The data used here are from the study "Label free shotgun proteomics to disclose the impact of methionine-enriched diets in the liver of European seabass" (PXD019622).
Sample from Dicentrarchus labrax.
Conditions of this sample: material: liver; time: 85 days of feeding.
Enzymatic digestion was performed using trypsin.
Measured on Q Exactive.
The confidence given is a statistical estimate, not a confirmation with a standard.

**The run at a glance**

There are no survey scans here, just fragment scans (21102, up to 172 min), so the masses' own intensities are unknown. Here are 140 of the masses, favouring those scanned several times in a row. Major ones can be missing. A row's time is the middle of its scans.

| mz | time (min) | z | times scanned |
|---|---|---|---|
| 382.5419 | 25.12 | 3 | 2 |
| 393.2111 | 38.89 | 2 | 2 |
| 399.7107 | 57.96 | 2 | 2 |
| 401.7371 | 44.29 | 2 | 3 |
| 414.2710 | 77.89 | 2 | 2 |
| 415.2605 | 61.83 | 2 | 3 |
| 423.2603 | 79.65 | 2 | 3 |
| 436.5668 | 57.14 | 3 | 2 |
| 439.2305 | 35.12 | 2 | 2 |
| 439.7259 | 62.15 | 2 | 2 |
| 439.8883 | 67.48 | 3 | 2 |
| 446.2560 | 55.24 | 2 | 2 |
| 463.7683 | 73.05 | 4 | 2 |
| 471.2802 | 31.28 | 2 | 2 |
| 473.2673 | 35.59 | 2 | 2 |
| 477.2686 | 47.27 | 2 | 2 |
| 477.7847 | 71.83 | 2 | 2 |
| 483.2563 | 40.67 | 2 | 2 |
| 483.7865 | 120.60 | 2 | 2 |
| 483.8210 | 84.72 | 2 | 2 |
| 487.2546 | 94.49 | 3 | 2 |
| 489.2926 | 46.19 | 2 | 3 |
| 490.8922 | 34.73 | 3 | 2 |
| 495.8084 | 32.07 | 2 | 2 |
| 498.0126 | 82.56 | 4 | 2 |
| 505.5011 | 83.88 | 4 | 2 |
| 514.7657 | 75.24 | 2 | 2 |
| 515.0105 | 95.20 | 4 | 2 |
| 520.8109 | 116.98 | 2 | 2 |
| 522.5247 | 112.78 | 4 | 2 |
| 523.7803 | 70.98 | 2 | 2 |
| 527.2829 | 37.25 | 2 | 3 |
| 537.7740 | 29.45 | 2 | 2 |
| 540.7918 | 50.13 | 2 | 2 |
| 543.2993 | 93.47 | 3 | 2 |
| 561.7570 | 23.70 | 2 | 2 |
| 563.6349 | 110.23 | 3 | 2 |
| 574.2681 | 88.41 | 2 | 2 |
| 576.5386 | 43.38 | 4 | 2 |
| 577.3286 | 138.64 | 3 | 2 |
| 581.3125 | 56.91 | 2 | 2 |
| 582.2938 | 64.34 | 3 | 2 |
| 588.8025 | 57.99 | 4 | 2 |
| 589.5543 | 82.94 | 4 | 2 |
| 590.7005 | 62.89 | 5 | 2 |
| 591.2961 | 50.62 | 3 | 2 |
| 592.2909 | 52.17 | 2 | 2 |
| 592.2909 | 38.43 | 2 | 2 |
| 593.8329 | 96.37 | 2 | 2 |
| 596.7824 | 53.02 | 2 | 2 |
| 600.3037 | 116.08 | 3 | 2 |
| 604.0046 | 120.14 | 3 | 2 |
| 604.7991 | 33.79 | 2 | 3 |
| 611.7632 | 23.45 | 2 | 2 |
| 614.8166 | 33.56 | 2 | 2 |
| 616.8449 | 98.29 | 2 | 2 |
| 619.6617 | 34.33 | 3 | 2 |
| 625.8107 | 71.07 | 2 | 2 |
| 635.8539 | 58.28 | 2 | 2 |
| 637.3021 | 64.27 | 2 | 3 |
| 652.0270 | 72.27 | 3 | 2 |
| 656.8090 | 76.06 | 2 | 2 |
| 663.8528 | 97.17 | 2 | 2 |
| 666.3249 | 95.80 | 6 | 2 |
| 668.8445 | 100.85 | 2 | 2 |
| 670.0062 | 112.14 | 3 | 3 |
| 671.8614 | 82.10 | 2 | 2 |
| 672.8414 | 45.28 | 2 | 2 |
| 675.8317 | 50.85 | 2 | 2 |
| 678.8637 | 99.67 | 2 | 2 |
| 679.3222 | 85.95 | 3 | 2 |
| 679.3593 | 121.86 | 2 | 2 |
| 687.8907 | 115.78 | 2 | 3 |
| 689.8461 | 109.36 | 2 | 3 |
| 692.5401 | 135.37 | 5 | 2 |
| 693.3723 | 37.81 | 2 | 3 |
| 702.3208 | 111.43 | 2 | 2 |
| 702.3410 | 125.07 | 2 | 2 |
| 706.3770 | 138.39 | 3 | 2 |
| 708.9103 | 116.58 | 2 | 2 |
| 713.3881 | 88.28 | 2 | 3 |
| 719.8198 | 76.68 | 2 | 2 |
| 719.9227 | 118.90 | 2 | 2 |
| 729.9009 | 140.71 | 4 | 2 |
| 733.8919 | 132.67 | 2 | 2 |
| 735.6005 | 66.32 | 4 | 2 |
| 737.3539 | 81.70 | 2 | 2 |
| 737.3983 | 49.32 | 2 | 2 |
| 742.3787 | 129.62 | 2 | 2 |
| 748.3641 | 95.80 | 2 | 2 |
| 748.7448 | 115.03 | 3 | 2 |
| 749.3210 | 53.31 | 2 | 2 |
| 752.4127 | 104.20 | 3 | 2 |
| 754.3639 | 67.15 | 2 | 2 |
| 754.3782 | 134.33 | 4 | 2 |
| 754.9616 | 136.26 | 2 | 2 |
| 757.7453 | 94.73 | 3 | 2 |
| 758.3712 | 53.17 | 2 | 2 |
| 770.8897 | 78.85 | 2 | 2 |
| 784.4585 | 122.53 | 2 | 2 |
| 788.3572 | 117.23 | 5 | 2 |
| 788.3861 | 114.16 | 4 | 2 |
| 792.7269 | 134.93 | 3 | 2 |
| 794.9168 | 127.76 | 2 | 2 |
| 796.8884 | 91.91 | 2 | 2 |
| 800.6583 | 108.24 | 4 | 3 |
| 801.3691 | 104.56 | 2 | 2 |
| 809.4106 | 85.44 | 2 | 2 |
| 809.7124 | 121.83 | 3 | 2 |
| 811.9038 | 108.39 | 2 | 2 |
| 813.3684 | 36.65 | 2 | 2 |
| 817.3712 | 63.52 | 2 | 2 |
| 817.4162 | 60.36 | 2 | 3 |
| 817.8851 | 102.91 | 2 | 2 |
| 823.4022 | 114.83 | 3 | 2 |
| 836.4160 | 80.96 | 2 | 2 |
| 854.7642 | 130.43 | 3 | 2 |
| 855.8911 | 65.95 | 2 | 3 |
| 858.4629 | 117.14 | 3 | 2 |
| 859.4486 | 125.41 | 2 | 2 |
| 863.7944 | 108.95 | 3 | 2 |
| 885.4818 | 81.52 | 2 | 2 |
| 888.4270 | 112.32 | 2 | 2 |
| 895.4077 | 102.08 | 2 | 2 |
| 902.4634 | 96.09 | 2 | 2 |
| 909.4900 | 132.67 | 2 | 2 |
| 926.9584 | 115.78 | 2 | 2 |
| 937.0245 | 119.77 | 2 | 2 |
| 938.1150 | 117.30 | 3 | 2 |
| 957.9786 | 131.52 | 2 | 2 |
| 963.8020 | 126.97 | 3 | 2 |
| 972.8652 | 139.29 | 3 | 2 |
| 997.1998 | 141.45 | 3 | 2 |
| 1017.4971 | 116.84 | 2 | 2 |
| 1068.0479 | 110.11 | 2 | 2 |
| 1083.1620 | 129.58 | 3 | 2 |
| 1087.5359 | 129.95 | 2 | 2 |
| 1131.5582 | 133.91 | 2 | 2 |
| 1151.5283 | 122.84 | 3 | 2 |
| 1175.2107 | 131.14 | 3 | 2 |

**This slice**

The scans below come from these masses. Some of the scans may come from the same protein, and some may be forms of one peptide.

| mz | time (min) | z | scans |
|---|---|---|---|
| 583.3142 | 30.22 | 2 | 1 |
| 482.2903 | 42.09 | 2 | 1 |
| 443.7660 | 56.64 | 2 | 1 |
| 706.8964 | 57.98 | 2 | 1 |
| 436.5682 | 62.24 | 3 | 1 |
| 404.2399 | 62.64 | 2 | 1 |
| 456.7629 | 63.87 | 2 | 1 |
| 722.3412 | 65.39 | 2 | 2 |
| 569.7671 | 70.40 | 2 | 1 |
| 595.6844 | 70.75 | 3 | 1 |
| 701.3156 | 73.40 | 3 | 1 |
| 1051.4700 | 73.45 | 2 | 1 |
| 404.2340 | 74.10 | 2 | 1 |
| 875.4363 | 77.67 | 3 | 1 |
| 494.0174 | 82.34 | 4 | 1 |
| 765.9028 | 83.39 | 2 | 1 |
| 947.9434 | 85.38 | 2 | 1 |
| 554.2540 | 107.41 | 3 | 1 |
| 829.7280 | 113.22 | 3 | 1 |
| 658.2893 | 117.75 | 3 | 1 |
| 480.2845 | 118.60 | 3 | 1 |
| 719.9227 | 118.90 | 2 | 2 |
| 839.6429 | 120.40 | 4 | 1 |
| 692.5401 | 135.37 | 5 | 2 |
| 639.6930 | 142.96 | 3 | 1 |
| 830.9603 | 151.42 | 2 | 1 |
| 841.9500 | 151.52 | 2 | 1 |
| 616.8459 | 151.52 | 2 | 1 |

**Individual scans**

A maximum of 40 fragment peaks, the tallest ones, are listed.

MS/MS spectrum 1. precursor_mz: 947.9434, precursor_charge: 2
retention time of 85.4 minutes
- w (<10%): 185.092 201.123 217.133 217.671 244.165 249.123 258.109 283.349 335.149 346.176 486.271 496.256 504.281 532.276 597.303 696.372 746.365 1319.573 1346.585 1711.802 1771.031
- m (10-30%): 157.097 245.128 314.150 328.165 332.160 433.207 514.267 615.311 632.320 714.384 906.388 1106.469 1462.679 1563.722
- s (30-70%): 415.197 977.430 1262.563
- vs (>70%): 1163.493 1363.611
Likeliest peptide: SPFTVTVGEAC(cam)NPSLC(cam)R (prob. 0.99)
Fragment assignments: y2 (335.15), y5 (632.32), y6 (746.37), y7 (906.39), y8 (977.43), y9 (1106.47), y10 (1163.49), y11 (1262.56), y12 (1363.61), y13 (1462.68), y14 (1563.72), b2 (185.09), b3 (332.16), b4 (433.21), b5 (532.28), y12-NH3 (1346.59), b3-H2O (314.15), b4-H2O (415.20), b5-H2O (514.27), b6-H2O (615.31), b7-H2O (714.38), a2 (157.10), a5 (504.28), internal TV (201.12), internal PF-CO (217.13), internal PF (245.13), internal FT (249.12), internal GEA (258.11), internal PFT-H2O (328.17), internal PFT (346.18)

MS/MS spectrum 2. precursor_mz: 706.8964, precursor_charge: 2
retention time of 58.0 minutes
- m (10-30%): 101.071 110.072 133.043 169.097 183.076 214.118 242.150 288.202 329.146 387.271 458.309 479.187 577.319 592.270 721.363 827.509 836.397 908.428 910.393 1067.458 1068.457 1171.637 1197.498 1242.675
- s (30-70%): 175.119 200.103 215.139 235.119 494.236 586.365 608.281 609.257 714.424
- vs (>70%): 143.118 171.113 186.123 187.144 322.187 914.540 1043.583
Likeliest peptide: AVAQESLQQAVIR (prob. 0.99)
Fragment assignments: y1 (175.12), y2 (288.20), y3 (387.27), y4 (458.31), y5 (586.37), y6 (714.42), y7 (827.51), y8 (914.54), y9 (1043.58), y10 (1171.64), y11 (1242.68), b2 (171.11), b3 (242.15), y10-H2O^2+ (577.32), a2 (143.12), internal AQ (200.10), internal AQE (329.15), imm Q (101.07)

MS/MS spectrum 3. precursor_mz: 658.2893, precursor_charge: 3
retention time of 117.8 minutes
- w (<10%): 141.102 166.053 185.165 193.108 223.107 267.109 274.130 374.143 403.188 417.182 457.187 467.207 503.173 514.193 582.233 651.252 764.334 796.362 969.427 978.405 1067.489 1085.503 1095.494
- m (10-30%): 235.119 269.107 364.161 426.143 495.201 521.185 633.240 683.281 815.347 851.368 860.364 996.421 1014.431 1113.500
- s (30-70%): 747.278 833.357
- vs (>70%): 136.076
Likeliest peptide: HPWDDISYVLPEHMSM(ox) (prob. 0.85); alternatively HPWDDISYVLPEHM(ox)SM (prob. 0.15)
The doubt is over which residue is modified.
Fragment assignments under the best match: y1 (166.05), y4 (521.19), y6 (747.28), y6^2+ (374.14), y7 (860.36), b2 (235.12), b5 (651.25), b6 (764.33), b7 (851.37), b8 (1014.43), b9 (1113.50), y4-CH4SO (457.19), y4-H2O (503.17), y6-CH4SO (683.28), y7-CH4SO (796.36), b3-H2O (403.19), b5-H2O (633.24), b7-H2O (833.36), b7-H2O^2+ (417.18), b8-H2O (996.42), b9-H2O (1095.49), a9 (1085.50), internal EH (267.11), internal HM (269.11), internal PEH (364.16), internal PEHM (495.20), internal PWDD (514.19), internal PEHMS (582.23), imm Y (136.08)

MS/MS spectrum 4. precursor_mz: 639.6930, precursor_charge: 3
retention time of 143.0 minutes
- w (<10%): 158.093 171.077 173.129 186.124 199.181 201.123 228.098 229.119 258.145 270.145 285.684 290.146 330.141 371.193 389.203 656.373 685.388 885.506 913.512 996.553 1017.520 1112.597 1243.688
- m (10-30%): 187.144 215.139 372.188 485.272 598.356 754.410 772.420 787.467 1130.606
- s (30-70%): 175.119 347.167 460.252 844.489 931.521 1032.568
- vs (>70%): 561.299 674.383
Likeliest peptide: AGKDLISSLTSGLLTIGDR (prob. 0.99)
Fragment assignments: y1 (175.12), y2 (290.15), y3 (347.17), y4 (460.25), y5 (561.30), y6 (674.38), y7 (787.47), y8 (844.49), y9 (931.52), y10 (1032.57), b4 (372.19), b5 (485.27), b6 (598.36), b7 (685.39), b8 (772.42), b9 (885.51), b12 (1130.61), b13 (1243.69), y1-NH3 (158.09), y3-NH3 (330.14), y6-H2O (656.37), y9-H2O (913.51), b8-H2O (754.41), b12-H2O (1112.60), internal IS-CO (173.13), internal GK (186.12), internal LT-CO (187.14), internal IS (201.12), internal LT (215.14), internal DL (229.12), internal SGL (258.15), internal SSLT (389.20)

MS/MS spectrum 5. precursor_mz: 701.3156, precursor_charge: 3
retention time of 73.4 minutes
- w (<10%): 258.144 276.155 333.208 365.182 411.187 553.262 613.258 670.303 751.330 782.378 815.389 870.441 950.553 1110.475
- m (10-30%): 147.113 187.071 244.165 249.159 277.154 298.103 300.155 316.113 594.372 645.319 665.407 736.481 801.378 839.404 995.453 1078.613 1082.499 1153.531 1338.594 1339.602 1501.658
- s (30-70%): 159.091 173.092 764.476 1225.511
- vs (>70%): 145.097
Likeliest peptide: TAEGELYIDDGHTFNYEK (prob. 0.99)
Fragment assignments: y1 (147.11), y2 (276.16), y4 (553.26), y6 (801.38), y8 (995.45), y9 (1110.48), y10 (1225.51), y10^2+ (613.26), y11 (1338.59), y12 (1501.66), y12^2+ (751.33), b2 (173.09), y2-H2O (258.14), a2 (145.10), internal EG (187.07), internal LY-CO (249.16), internal LY (277.15), internal EGE-H2O (298.10), internal GEL (300.16), internal EGE (316.11), y11 iso1 (1339.60)
Probable second peptide in the scan: RIPVQAVWAGWGHASENPK/3 at m/z 701.70, with y2 (244.17), b5 (594.37), y6 (645.32), b6 (665.41), b7 (764.48), y7 (782.38), y8 (839.40), b8 (950.55), b10 (1078.61), y10 (1082.50), y11 (1153.53)

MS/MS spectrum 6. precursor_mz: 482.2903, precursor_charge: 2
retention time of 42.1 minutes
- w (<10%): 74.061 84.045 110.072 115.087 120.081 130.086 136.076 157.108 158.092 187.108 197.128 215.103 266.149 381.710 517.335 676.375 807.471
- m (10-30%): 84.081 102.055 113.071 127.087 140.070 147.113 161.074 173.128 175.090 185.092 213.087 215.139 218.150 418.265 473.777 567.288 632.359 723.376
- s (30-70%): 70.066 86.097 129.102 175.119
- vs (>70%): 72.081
Likeliest peptide: RFALSTLR (prob. 0.90)
Fragment assignments: y1 (175.12), y7 (807.47), b6 (676.38), y1-H2O (157.11), y1-NH3 (158.09), parent-NH3^2+ (473.78), imm T (74.06), imm L/I (86.10), imm F (120.08)

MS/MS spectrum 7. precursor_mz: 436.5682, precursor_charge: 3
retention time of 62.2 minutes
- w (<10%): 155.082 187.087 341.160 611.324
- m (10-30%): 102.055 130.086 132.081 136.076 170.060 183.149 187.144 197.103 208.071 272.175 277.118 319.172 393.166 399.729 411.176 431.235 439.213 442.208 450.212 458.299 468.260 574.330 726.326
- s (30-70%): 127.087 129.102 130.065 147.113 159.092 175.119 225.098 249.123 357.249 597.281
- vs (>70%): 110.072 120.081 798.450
Likeliest peptide: VWSHPGWTPLK (prob. 0.98)
Fragment assignments: y1 (147.11), y3 (357.25), y4 (458.30), y7 (798.45), y7^2+ (399.73), y8^2+ (468.26), y1-H2O (129.10), y1-NH3 (130.09), internal PGW (341.16), internal WSH-H2O (393.17), internal WSH (411.18), internal PGWT (442.21), imm H (110.07), imm W (159.09)

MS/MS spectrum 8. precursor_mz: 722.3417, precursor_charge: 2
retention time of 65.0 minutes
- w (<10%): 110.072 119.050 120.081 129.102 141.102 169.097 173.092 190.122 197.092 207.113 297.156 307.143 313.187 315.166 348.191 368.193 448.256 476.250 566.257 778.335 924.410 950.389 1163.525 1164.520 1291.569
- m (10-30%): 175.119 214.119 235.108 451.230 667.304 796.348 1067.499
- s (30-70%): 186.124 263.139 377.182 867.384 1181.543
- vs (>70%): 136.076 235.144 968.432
Likeliest peptide: YVNVTAETDFER (prob. 0.99)
Fragment assignments: y1 (175.12), y3 (451.23), y4 (566.26), y5 (667.30), y6 (796.35), y7 (867.38), y8 (968.43), y9 (1067.50), y10 (1181.54), b2 (263.14), b3 (377.18), b4 (476.25), y6-H2O (778.34), y10-H2O (1163.53), y10-NH3 (1164.52), a2 (235.14), a4 (448.26), internal TA (173.09), internal VN-CO (186.12), internal VN (214.12), internal NVT-H2O (297.16), internal VNV (313.19), internal NVT (315.17), imm F (120.08), imm Y (136.08)

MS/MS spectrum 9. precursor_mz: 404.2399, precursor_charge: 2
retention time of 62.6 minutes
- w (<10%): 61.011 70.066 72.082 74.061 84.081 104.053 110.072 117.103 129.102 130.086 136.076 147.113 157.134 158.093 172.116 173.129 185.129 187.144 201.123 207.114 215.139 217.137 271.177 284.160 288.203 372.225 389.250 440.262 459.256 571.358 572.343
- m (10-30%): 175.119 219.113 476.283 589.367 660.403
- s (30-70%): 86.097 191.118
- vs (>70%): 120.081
Likeliest peptide: FALSTLR (prob. 0.99)
Fragment assignments: y1 (175.12), y2 (288.20), y3 (389.25), y4 (476.28), y5 (589.37), y6 (660.40), b2 (219.11), y1-NH3 (158.09), y2-NH3 (271.18), y3-NH3 (372.23), y4-NH3 (459.26), y5-H2O (571.36), y5-NH3 (572.34), a2 (191.12), internal AL-CO (157.13), internal LS-CO (173.13), internal AL (185.13), internal TL-CO (187.14), internal LS (201.12), internal TL (215.14), imm T (74.06), imm L/I (86.10), imm F (120.08)

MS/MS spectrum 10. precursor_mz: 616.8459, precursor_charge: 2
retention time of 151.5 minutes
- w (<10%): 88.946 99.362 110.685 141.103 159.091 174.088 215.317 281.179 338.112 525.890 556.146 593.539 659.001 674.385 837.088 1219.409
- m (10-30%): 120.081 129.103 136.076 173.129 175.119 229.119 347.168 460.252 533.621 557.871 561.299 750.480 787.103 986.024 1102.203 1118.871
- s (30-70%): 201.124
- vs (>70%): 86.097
Against scan 4, this peptide measures about 684.38 Da lighter. The peaks in common include that scan's y1, y3, y4, y5 and y6. Shifted by that mass: that scan's b9 to 201.12 (b2 here).
Likeliest peptide: SLTSGLLTIGDR (prob. 0.99)
Fragment assignments: y1 (175.12), y3 (347.17), y4 (460.25), y5 (561.30), y6 (674.39), b2 (201.12), a2 (173.13), imm L/I (86.10)

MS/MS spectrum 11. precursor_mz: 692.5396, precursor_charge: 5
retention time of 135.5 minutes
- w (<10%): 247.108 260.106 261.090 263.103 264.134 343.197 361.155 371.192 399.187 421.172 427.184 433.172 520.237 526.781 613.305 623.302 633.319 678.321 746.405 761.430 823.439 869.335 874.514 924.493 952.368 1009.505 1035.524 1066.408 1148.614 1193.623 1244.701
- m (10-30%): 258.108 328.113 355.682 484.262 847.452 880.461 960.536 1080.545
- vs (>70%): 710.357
Likeliest peptide: SAFDSTMETMQYPQIHTIAIIAEGIPEAHTR (prob. 0.90)
Fragment assignments: y4 (484.26), y5 (613.31), y6 (710.36), y6^2+ (355.68), y7 (823.44), y8 (880.46), y9 (1009.51), y10 (1080.55), y11 (1193.62), b4 (421.17), b8 (869.34), b9-H2O (952.37), internal AEG (258.11), internal MQ (260.11), internal ME (261.09), internal FD (263.10), internal TMQ (361.16), internal IAEG (371.19)

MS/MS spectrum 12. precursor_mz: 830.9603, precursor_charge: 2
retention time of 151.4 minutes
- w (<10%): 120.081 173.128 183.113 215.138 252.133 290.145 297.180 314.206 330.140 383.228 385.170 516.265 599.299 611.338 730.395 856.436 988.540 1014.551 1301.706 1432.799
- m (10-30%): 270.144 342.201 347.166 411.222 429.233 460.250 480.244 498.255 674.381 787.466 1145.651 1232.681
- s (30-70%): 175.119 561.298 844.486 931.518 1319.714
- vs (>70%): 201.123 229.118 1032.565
Relative to scan 4, the neutral mass is about 256.15 Da lighter. The peaks in common include that scan's y3, y4, y5, y6, y7, y8, y9 and y10. Shifted by that mass: scan 4's b5 to 229.12 (b2 here), b6 to 342.20 (b3 here), b7 to 429.23 (b4 here), b8 to 516.27 (b5 here).
Likeliest peptide: DLISSLTSGLLTIGDR (prob. 0.99)
Fragment assignments: y1 (175.12), y2 (290.15), y3 (347.17), y4 (460.25), y5 (561.30), y6 (674.38), y7 (787.47), y8 (844.49), y9 (931.52), y10 (1032.57), y11 (1145.65), y12 (1232.68), y13 (1319.71), y14 (1432.80), b2 (229.12), b3 (342.20), b4 (429.23), b5 (516.27), b7 (730.40), y3-NH3 (330.14), y10-H2O (1014.55), y13-H2O (1301.71), b4-H2O (411.22), b5-H2O (498.26), b6-H2O (611.34), b9-H2O (856.44), a2 (201.12), a3 (314.21), internal LT (215.14)

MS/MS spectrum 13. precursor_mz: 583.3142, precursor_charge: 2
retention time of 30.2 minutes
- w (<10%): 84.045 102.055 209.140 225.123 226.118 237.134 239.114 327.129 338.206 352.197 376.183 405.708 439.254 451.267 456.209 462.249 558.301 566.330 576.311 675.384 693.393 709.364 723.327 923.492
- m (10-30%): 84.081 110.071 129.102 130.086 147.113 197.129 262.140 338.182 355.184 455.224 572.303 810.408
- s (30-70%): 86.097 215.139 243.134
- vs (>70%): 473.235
Likeliest peptide: ELLTHVPNDK (prob. 0.99)
Fragment assignments: y1 (147.11), y2 (262.14), y3 (376.18), y4 (473.24), y5 (572.30), y6 (709.36), y6^2+ (355.18), y7 (810.41), y7^2+ (405.71), y8 (923.49), y8^2+ (462.25), b2 (243.13), b6 (693.39), y1-H2O (129.10), y1-NH3 (130.09), y4-H2O (455.22), y4-NH3 (456.21), b2-H2O (225.12), b3-H2O (338.21), b4-H2O (439.25), b5-H2O (576.31), b6-H2O (675.38), a1 (102.06), a2 (215.14), internal VP (197.13), internal HV-CO (209.14), internal HV (237.13), internal TH (239.11), internal PND (327.13), internal THV (338.18), internal LTH (352.20), internal LTHV (451.27), imm E-H2O (84.05), imm K-NH3 (84.08), imm L/I (86.10), imm H (110.07)

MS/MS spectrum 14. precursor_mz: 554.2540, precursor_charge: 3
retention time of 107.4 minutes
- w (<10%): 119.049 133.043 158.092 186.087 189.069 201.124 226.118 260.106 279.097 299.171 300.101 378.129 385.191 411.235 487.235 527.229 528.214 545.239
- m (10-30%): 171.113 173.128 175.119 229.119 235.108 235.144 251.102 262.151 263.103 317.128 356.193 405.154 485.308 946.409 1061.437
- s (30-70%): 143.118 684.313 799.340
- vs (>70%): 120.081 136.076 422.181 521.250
Likeliest peptide: AVQGMLDFDYVC(cam)SR (prob. 0.99)
Fragment assignments: y1 (175.12), y2 (262.15), y3 (422.18), y4 (521.25), y5 (684.31), y6 (799.34), y7 (946.41), y8 (1061.44), b2 (171.11), b3 (299.17), b4 (356.19), b5 (487.24), y1-NH3 (158.09), y3-NH3 (405.15), a2 (143.12), internal QG (186.09), internal GM (189.07), internal LD-CO (201.12), internal LD (229.12), internal DF-CO (235.11), internal DY-CO (251.10), internal VC(cam) (260.11), internal DF (263.10), internal DY (279.10), internal QGM (317.13), internal DFD (378.13), imm F (120.08), imm C(cam) (133.04), imm Y (136.08)

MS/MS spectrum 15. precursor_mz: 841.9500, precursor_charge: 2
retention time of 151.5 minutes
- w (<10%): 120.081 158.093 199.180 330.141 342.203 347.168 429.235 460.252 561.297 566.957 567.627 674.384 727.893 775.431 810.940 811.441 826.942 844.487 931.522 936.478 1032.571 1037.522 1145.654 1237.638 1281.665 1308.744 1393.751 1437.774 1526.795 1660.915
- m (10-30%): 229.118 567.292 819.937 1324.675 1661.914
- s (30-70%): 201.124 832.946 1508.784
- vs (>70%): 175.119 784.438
Likeliest peptide: unknown

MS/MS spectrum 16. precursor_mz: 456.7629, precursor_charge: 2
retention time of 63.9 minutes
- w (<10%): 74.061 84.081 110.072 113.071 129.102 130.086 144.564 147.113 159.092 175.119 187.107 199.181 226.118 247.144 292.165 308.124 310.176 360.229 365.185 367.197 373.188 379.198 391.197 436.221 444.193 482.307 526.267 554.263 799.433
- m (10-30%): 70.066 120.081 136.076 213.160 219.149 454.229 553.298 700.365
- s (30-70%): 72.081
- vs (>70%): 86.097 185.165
Likeliest peptide: LVFVSGYK (prob. 0.99)
Fragment assignments: y1 (147.11), y2 (310.18), y3 (367.20), y4 (454.23), y5 (553.30), y6 (700.37), y7 (799.43), b2 (213.16), b3 (360.23), y1-H2O (129.10), y1-NH3 (130.09), y2-H2O (292.17), y4-H2O (436.22), a2 (185.17), internal VS (187.11), internal VF-CO (219.15), internal VF (247.14), internal SGY (308.12), internal FVSG (391.20), imm V (72.08), imm K-NH3 (84.08), imm L/I (86.10), imm F (120.08), imm Y (136.08)

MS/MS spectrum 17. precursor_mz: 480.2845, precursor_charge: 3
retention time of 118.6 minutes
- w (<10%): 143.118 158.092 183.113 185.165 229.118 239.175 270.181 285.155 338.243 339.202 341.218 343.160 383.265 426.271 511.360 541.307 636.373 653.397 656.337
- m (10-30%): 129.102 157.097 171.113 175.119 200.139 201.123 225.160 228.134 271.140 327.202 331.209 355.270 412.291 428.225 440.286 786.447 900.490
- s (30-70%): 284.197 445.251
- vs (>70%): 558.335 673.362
Likeliest peptide: LGLVGVNLDLNGVR (prob. 0.99)
Fragment assignments: y1 (175.12), y3 (331.21), y4 (445.25), y5 (558.34), y6 (673.36), y7 (786.45), y8 (900.49), b2 (171.11), b3 (284.20), b4 (383.27), b5 (440.29), b7 (653.40), y1-NH3 (158.09), y4-NH3 (428.23), y5-NH3 (541.31), y6-NH3 (656.34), b7-NH3 (636.37), a2 (143.12), a4 (355.27), a5 (412.29), internal VG-CO (129.10), internal VG (157.10), internal NL-CO (200.14), internal LD-CO (201.12), internal NL (228.13), internal LD (229.12), internal GLV (270.18), internal GVN (271.14), internal LNG (285.16), internal VNL (327.20), internal NLD (343.16)

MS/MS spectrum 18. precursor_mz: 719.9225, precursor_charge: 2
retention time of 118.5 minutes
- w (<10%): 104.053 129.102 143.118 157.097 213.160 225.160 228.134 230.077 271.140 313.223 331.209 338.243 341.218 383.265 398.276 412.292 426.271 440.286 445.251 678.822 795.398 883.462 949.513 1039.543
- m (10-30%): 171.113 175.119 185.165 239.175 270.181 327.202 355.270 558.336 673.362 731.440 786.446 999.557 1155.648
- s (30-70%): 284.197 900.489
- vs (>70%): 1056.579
Same neutral mass as scan 17, at another charge and at about the same time. Shared peaks include scan 17's b5, y1, y3, y4, y5, y6, y7 and y8.
Likeliest peptide: LGLVGVNLDLNGVR (prob. 0.99)
Fragment assignments: y1 (175.12), y3 (331.21), y4 (445.25), y5 (558.34), y6 (673.36), y7 (786.45), y8 (900.49), y9 (999.56), y10 (1056.58), y11 (1155.65), b2 (171.11), b3 (284.20), b4 (383.27), b5 (440.29), y8-NH3 (883.46), y10-NH3 (1039.54), a2 (143.12), a4 (355.27), a5 (412.29), internal VG-CO (129.10), internal VG (157.10), internal LV-CO (185.17), internal LV (213.16), internal NL (228.13), internal GLV (270.18), internal GVN (271.14), internal VNL (327.20)

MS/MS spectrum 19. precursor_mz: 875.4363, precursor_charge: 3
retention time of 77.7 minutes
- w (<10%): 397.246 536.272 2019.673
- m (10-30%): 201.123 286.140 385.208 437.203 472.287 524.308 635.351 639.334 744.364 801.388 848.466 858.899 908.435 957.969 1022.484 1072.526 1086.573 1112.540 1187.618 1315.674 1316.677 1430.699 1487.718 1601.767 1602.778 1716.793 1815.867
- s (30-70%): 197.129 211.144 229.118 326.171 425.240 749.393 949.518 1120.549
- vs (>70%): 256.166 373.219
Likeliest peptide: GVVEPVEVVDNGDQTHTVNYVPTR (prob. 0.99)
Fragment assignments: y3 (373.22), y4 (472.29), y5 (635.35), y6 (749.39), y7 (848.47), y8 (949.52), y9 (1086.57), y10 (1187.62), y11 (1315.67), y12 (1430.70), y13 (1487.72), y13^2+ (744.36), y14 (1601.77), y14^2+ (801.39), y15 (1716.79), y15^2+ (858.90), y16 (1815.87), y16^2+ (908.44), y17^2+ (957.97), y18^2+ (1022.48), y20^2+ (1120.55), b3 (256.17), b4 (385.21), internal PV (197.13), internal TV (201.12), internal VE (229.12), internal VEP (326.17), internal VVEP (425.24), internal PVEVV (524.31), internal PVEVVD (639.33), y11 iso1 (1316.68), y14 iso1 (1602.78)

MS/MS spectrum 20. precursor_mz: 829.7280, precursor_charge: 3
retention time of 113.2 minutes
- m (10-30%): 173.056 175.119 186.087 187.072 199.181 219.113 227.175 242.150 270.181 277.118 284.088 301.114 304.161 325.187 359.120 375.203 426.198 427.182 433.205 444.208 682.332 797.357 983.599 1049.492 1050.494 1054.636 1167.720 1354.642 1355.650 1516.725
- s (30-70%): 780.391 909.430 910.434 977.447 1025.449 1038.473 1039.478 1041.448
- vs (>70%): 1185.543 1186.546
Likeliest peptide: GVIQPAEEM(ox)PPPTVPMDYSWAR (prob. 0.90)
Fragment assignments: y1 (175.12), y5 (682.33), y6 (797.36), y8 (1025.45), y13 (1516.73), b3 (270.18), b10-H2O (1050.49)

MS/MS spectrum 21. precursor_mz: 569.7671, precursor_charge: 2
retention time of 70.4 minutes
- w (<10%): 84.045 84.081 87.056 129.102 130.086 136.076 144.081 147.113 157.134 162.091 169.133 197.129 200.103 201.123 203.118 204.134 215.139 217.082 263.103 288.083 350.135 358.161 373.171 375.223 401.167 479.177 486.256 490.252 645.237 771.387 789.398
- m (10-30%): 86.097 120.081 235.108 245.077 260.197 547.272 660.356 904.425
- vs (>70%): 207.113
Likeliest peptide: SFDELGDDIK (prob. 0.99)
Fragment assignments: y1 (147.11), y2 (260.20), y3 (375.22), y4 (490.25), y5 (547.27), y6 (660.36), y7 (789.40), y8 (904.43), b2 (235.11), b3 (350.14), b4 (479.18), y1-H2O (129.10), y1-NH3 (130.09), y7-H2O (771.39), a2 (207.11), internal DE-CO (217.08), internal DE (245.08), internal FD (263.10), internal GDD (288.08), internal DEL (358.16), internal LGDD (401.17), imm E-H2O (84.05), imm K-NH3 (84.08), imm L/I (86.10), imm F (120.08)

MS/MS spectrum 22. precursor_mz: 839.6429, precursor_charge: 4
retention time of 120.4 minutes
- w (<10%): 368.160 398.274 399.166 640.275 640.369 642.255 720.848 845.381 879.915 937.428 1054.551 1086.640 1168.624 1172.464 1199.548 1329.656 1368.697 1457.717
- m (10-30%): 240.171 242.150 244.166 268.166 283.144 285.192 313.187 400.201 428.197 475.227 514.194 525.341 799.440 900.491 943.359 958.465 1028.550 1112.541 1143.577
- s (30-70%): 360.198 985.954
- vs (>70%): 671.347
Likeliest peptide: ALGALVDSC(cam)APGLC(cam)PDWDQWDQTKPVDNAR (prob. 0.99)
Fragment assignments: y3 (360.20), y4 (475.23), y6 (671.35), y7 (799.44), y8 (900.49), y9 (1028.55), y10 (1143.58), y11 (1329.66), y12 (1457.72), y14^2+ (879.92), y15^2+ (937.43), y16^2+ (985.95), y20^2+ (1199.55), b3 (242.15), b4 (313.19), b6 (525.34), b7 (640.37), b10 (958.47), b12 (1112.54), y12-NH3^2+ (720.85), a4 (285.19), internal PGL (268.17), internal PDW (399.17), internal PGLC(cam) (428.20), internal PDWD (514.19), internal PGLC(cam)PD (640.28), internal PDWDQ (642.26)

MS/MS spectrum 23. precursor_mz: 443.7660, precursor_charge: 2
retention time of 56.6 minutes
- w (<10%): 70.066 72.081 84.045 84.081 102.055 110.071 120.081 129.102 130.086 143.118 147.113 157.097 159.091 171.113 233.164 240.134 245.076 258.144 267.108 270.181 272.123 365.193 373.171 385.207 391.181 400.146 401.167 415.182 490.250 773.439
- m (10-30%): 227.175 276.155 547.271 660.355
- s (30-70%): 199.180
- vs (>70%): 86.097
Likeliest peptide: LLIGVDEK (prob. 0.99)
Fragment assignments: y1 (147.11), y2 (276.16), y3 (391.18), y4 (490.25), y5 (547.27), y6 (660.36), y7 (773.44), b2 (227.18), y1-H2O (129.10), y1-NH3 (130.09), y2-H2O (258.14), y3-H2O (373.17), a2 (199.18), internal IG-CO (143.12), internal GV (157.10), internal IG (171.11), internal DE (245.08), internal IGV (270.18), internal GVD (272.12), internal IGVD (385.21), internal GVDE (401.17), imm V (72.08), imm E-H2O (84.05), imm K-NH3 (84.08), imm L/I (86.10), imm E (102.06)

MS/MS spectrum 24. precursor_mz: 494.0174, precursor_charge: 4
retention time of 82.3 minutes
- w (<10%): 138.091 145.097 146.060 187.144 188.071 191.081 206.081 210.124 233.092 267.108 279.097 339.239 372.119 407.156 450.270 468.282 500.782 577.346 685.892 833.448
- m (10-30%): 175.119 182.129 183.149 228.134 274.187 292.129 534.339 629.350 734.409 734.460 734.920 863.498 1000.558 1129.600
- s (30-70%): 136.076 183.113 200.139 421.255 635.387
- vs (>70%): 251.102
Likeliest peptide: DYQVPLKEHEVTIFVR (prob. 0.99)
Fragment assignments: y1 (175.12), y2 (274.19), y3 (421.26), y4 (534.34), y5 (635.39), y6 (734.46), y7 (863.50), y8 (1000.56), y8^2+ (500.78), y9 (1129.60), y10^2+ (629.35), y11^2+ (685.89), b2 (279.10), b3 (407.16), a2 (251.10), internal QV-CO (200.14), internal QV (228.13), internal EH (267.11), internal YQ (292.13), internal PLK (339.24), internal PLKE (468.28), imm Y (136.08)

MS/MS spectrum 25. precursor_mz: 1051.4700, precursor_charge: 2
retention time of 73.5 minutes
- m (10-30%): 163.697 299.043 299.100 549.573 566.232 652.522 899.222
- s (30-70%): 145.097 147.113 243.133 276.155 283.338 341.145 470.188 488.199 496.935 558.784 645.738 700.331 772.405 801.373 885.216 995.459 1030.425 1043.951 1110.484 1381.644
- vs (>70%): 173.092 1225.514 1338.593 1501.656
The same neutral mass as scan 5, at another charge and at about the same time. Shared peaks include that scan's y1, y2, y6, y8, y9, y10, y11 and y12.
Likeliest peptide: TAEGELYIDDGHTFNYEK (prob. 0.99)
Fragment assignments: y1 (147.11), y2 (276.16), y5 (700.33), y6 (801.37), y8 (995.46), y9 (1110.48), y10 (1225.51), y11 (1338.59), y12 (1501.66), b2 (173.09), b5 (488.20), b4-H2O (341.15), b5-H2O (470.19), a2 (145.10), internal EL (243.13)

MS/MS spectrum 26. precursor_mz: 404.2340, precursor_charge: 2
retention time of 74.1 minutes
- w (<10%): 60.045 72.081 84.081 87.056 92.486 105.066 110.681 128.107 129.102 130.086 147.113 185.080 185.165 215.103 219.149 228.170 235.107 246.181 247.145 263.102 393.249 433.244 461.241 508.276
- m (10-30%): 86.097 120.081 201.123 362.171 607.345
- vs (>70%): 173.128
Likeliest peptide: SIVDFVK (prob. 0.99)
Fragment assignments: y1 (147.11), y2 (246.18), y3 (393.25), y4 (508.28), y5 (607.35), b2 (201.12), y1-H2O (129.10), y1-NH3 (130.09), y2-H2O (228.17), a1 (60.05), a2 (173.13), internal VD (215.10), internal FV-CO (219.15), internal DF-CO (235.11), internal FV (247.15), internal DF (263.10), internal VDF (362.17), internal VDFV (461.24), imm V (72.08), imm K-NH3 (84.08), imm L/I (86.10), imm F (120.08)

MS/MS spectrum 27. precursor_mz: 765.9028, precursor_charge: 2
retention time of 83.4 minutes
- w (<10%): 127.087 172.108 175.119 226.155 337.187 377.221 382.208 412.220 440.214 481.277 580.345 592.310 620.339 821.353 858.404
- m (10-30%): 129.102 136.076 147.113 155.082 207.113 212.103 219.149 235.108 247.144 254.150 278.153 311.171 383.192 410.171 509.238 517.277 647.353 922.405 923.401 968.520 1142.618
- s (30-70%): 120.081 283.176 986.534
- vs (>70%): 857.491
Likeliest peptide: AYGPGVEPIGNVVMK (prob. 0.99)
Fragment assignments: y1 (147.11), y2 (278.15), y3 (377.22), y6 (647.35), y8 (857.49), y9 (986.53), y11 (1142.62), y12^2+ (620.34), b2 (235.11), y1-H2O (129.10), y9-H2O (968.52), a2 (207.11), internal GP-CO (127.09), internal GP (155.08), internal GPG (212.10), internal PGV (254.15), internal GPGV (311.17), internal PIGN (382.21), internal PGVE (383.19), internal PIGNV (481.28), internal PIGNVV (580.35), imm Y (136.08)

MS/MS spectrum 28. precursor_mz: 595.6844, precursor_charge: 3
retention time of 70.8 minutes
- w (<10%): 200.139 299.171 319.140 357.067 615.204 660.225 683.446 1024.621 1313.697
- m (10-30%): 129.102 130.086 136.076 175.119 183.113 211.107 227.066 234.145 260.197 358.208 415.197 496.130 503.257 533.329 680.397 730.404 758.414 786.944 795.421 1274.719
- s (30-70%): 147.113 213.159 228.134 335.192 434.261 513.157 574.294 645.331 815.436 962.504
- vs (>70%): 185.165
Likeliest peptide: IVIGQSYQGRPLNVLK (prob. 0.90)
Fragment assignments: y1 (147.11), y2 (260.20), y6 (683.45), y9 (1024.62), y11 (1274.72), y13^2+ (730.40), y14^2+ (786.94), b2 (213.16), y1-H2O (129.10), y1-NH3 (130.09), a2 (185.17), internal IGQ (299.17), imm Y (136.08)

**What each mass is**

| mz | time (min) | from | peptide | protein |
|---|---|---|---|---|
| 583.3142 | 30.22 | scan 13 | ELLTHVPNDK | ATP-citrate synthase (A0A8C4HXR0) |
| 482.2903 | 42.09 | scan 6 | RFALSTLR | Cytochrome P450, family 2, subfamily N, polypeptide 13 (A0A8C4EUE6) |
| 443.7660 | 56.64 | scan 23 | LLIGVDEK | ATP-citrate synthase (A0A8C4HXR0) |
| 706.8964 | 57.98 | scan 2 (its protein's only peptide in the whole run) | AVAQESLQQAVIR | chchd3a (rests on one peptide) |
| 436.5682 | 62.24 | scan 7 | VWSHPGWTPLK | prpf4 |
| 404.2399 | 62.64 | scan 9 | FALSTLR | Cytochrome P450, family 2, subfamily N, polypeptide 13 (A0A8C4EUE6) |
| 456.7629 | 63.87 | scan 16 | LVFVSGYK | Cytochrome P450, family 2, subfamily N, polypeptide 13 (A0A8C4EUE6) |
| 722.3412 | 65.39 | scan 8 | YVNVTAETDFER | ATP-citrate synthase (A0A8C4HXR0) |
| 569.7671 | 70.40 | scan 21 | SFDELGDDIK | ATP-citrate synthase (A0A8C4HXR0) |
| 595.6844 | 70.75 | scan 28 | IVIGQSYQGRPLNVLK | cpa5 |
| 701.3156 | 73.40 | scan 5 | TAEGELYIDDGHTFNYEK | ganabb |
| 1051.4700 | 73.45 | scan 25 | TAEGELYIDDGHTFNYEK | ganabb |
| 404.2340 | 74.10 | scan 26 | SIVDFVK | cpa5 |
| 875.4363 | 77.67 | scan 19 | GVVEPVEVVDNGDQTHTVNYVPTR | Calponin-homology (CH) domain-containing protein (A0A8C4I1L6) |
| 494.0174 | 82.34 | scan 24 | DYQVPLKEHEVTIFVR | ATP-citrate synthase (A0A8C4HXR0) |
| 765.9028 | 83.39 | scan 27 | AYGPGVEPIGNVVMK | Calponin-homology (CH) domain-containing protein (A0A8C4I1L6) |
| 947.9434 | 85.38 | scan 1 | SPFTVTVGEAC(cam)NPSLC(cam)R | Calponin-homology (CH) domain-containing protein (A0A8C4I1L6) |
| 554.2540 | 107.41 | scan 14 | AVQGMLDFDYVC(cam)SR | ATP-citrate synthase (A0A8C4HXR0) |
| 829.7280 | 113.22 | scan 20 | GVIQPAEEM(ox)PPPTVPMDYSWAR | ATP-citrate synthase (A0A8C4HXR0) |
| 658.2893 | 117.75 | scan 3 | HPWDDISYVLPEHMSM(ox) (site uncertain) | ATP-citrate synthase (A0A8C4HXR0) |
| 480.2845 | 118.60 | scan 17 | LGLVGVNLDLNGVR | ATP-citrate synthase (A0A8C4HXR0) |
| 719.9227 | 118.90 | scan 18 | LGLVGVNLDLNGVR | ATP-citrate synthase (A0A8C4HXR0) |
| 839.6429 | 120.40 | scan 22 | ALGALVDSC(cam)APGLC(cam)PDWDQWDQTKPVDNAR | Calponin-homology (CH) domain-containing protein (A0A8C4I1L6) |
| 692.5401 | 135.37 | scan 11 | SAFDSTMETMQYPQIHTIAIIAEGIPEAHTR | ATP-citrate synthase (A0A8C4HXR0) |
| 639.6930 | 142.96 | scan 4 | AGKDLISSLTSGLLTIGDR | ATP-citrate synthase (A0A8C4HXR0) |
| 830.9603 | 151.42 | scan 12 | DLISSLTSGLLTIGDR | ATP-citrate synthase (A0A8C4HXR0) |
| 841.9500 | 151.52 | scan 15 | no label | - |
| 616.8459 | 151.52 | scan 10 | SLTSGLLTIGDR | ATP-citrate synthase (A0A8C4HXR0) |

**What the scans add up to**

- Scans 1, 19, 22 and 27: 4 peptides of Calponin-homology (CH) domain-containing protein (A0A8C4I1L6). These scans cover residues 197-226, 286-300, 468-484 and 1400-1423 of its 2552 residues.
- Scans 3, 4, 8, 10, 11, 12, 13, 14, 17, 18, 20, 21, 23 and 24: 13 peptides of ATP-citrate synthase (A0A8C4HXR0). These scans cover residues 31-42, 69-82, 152-159, 168-177, 363-378, 525-538, 594-624, 806-815, 825-846, 933-951 and 1103-1118 of its 1118 residues.
- Scans 6, 9 and 16: 3 peptides of Cytochrome P450, family 2, subfamily N, polypeptide 13 (A0A8C4EUE6). These scans cover residues 82-89 and 135-142 of its 498 residues.
- Scans 26 and 28: 2 peptides of Carboxypeptidase A1 (cpa5, A0A8C4HYF2). These scans cover residues 149-164 and 291-297 of its 422 residues.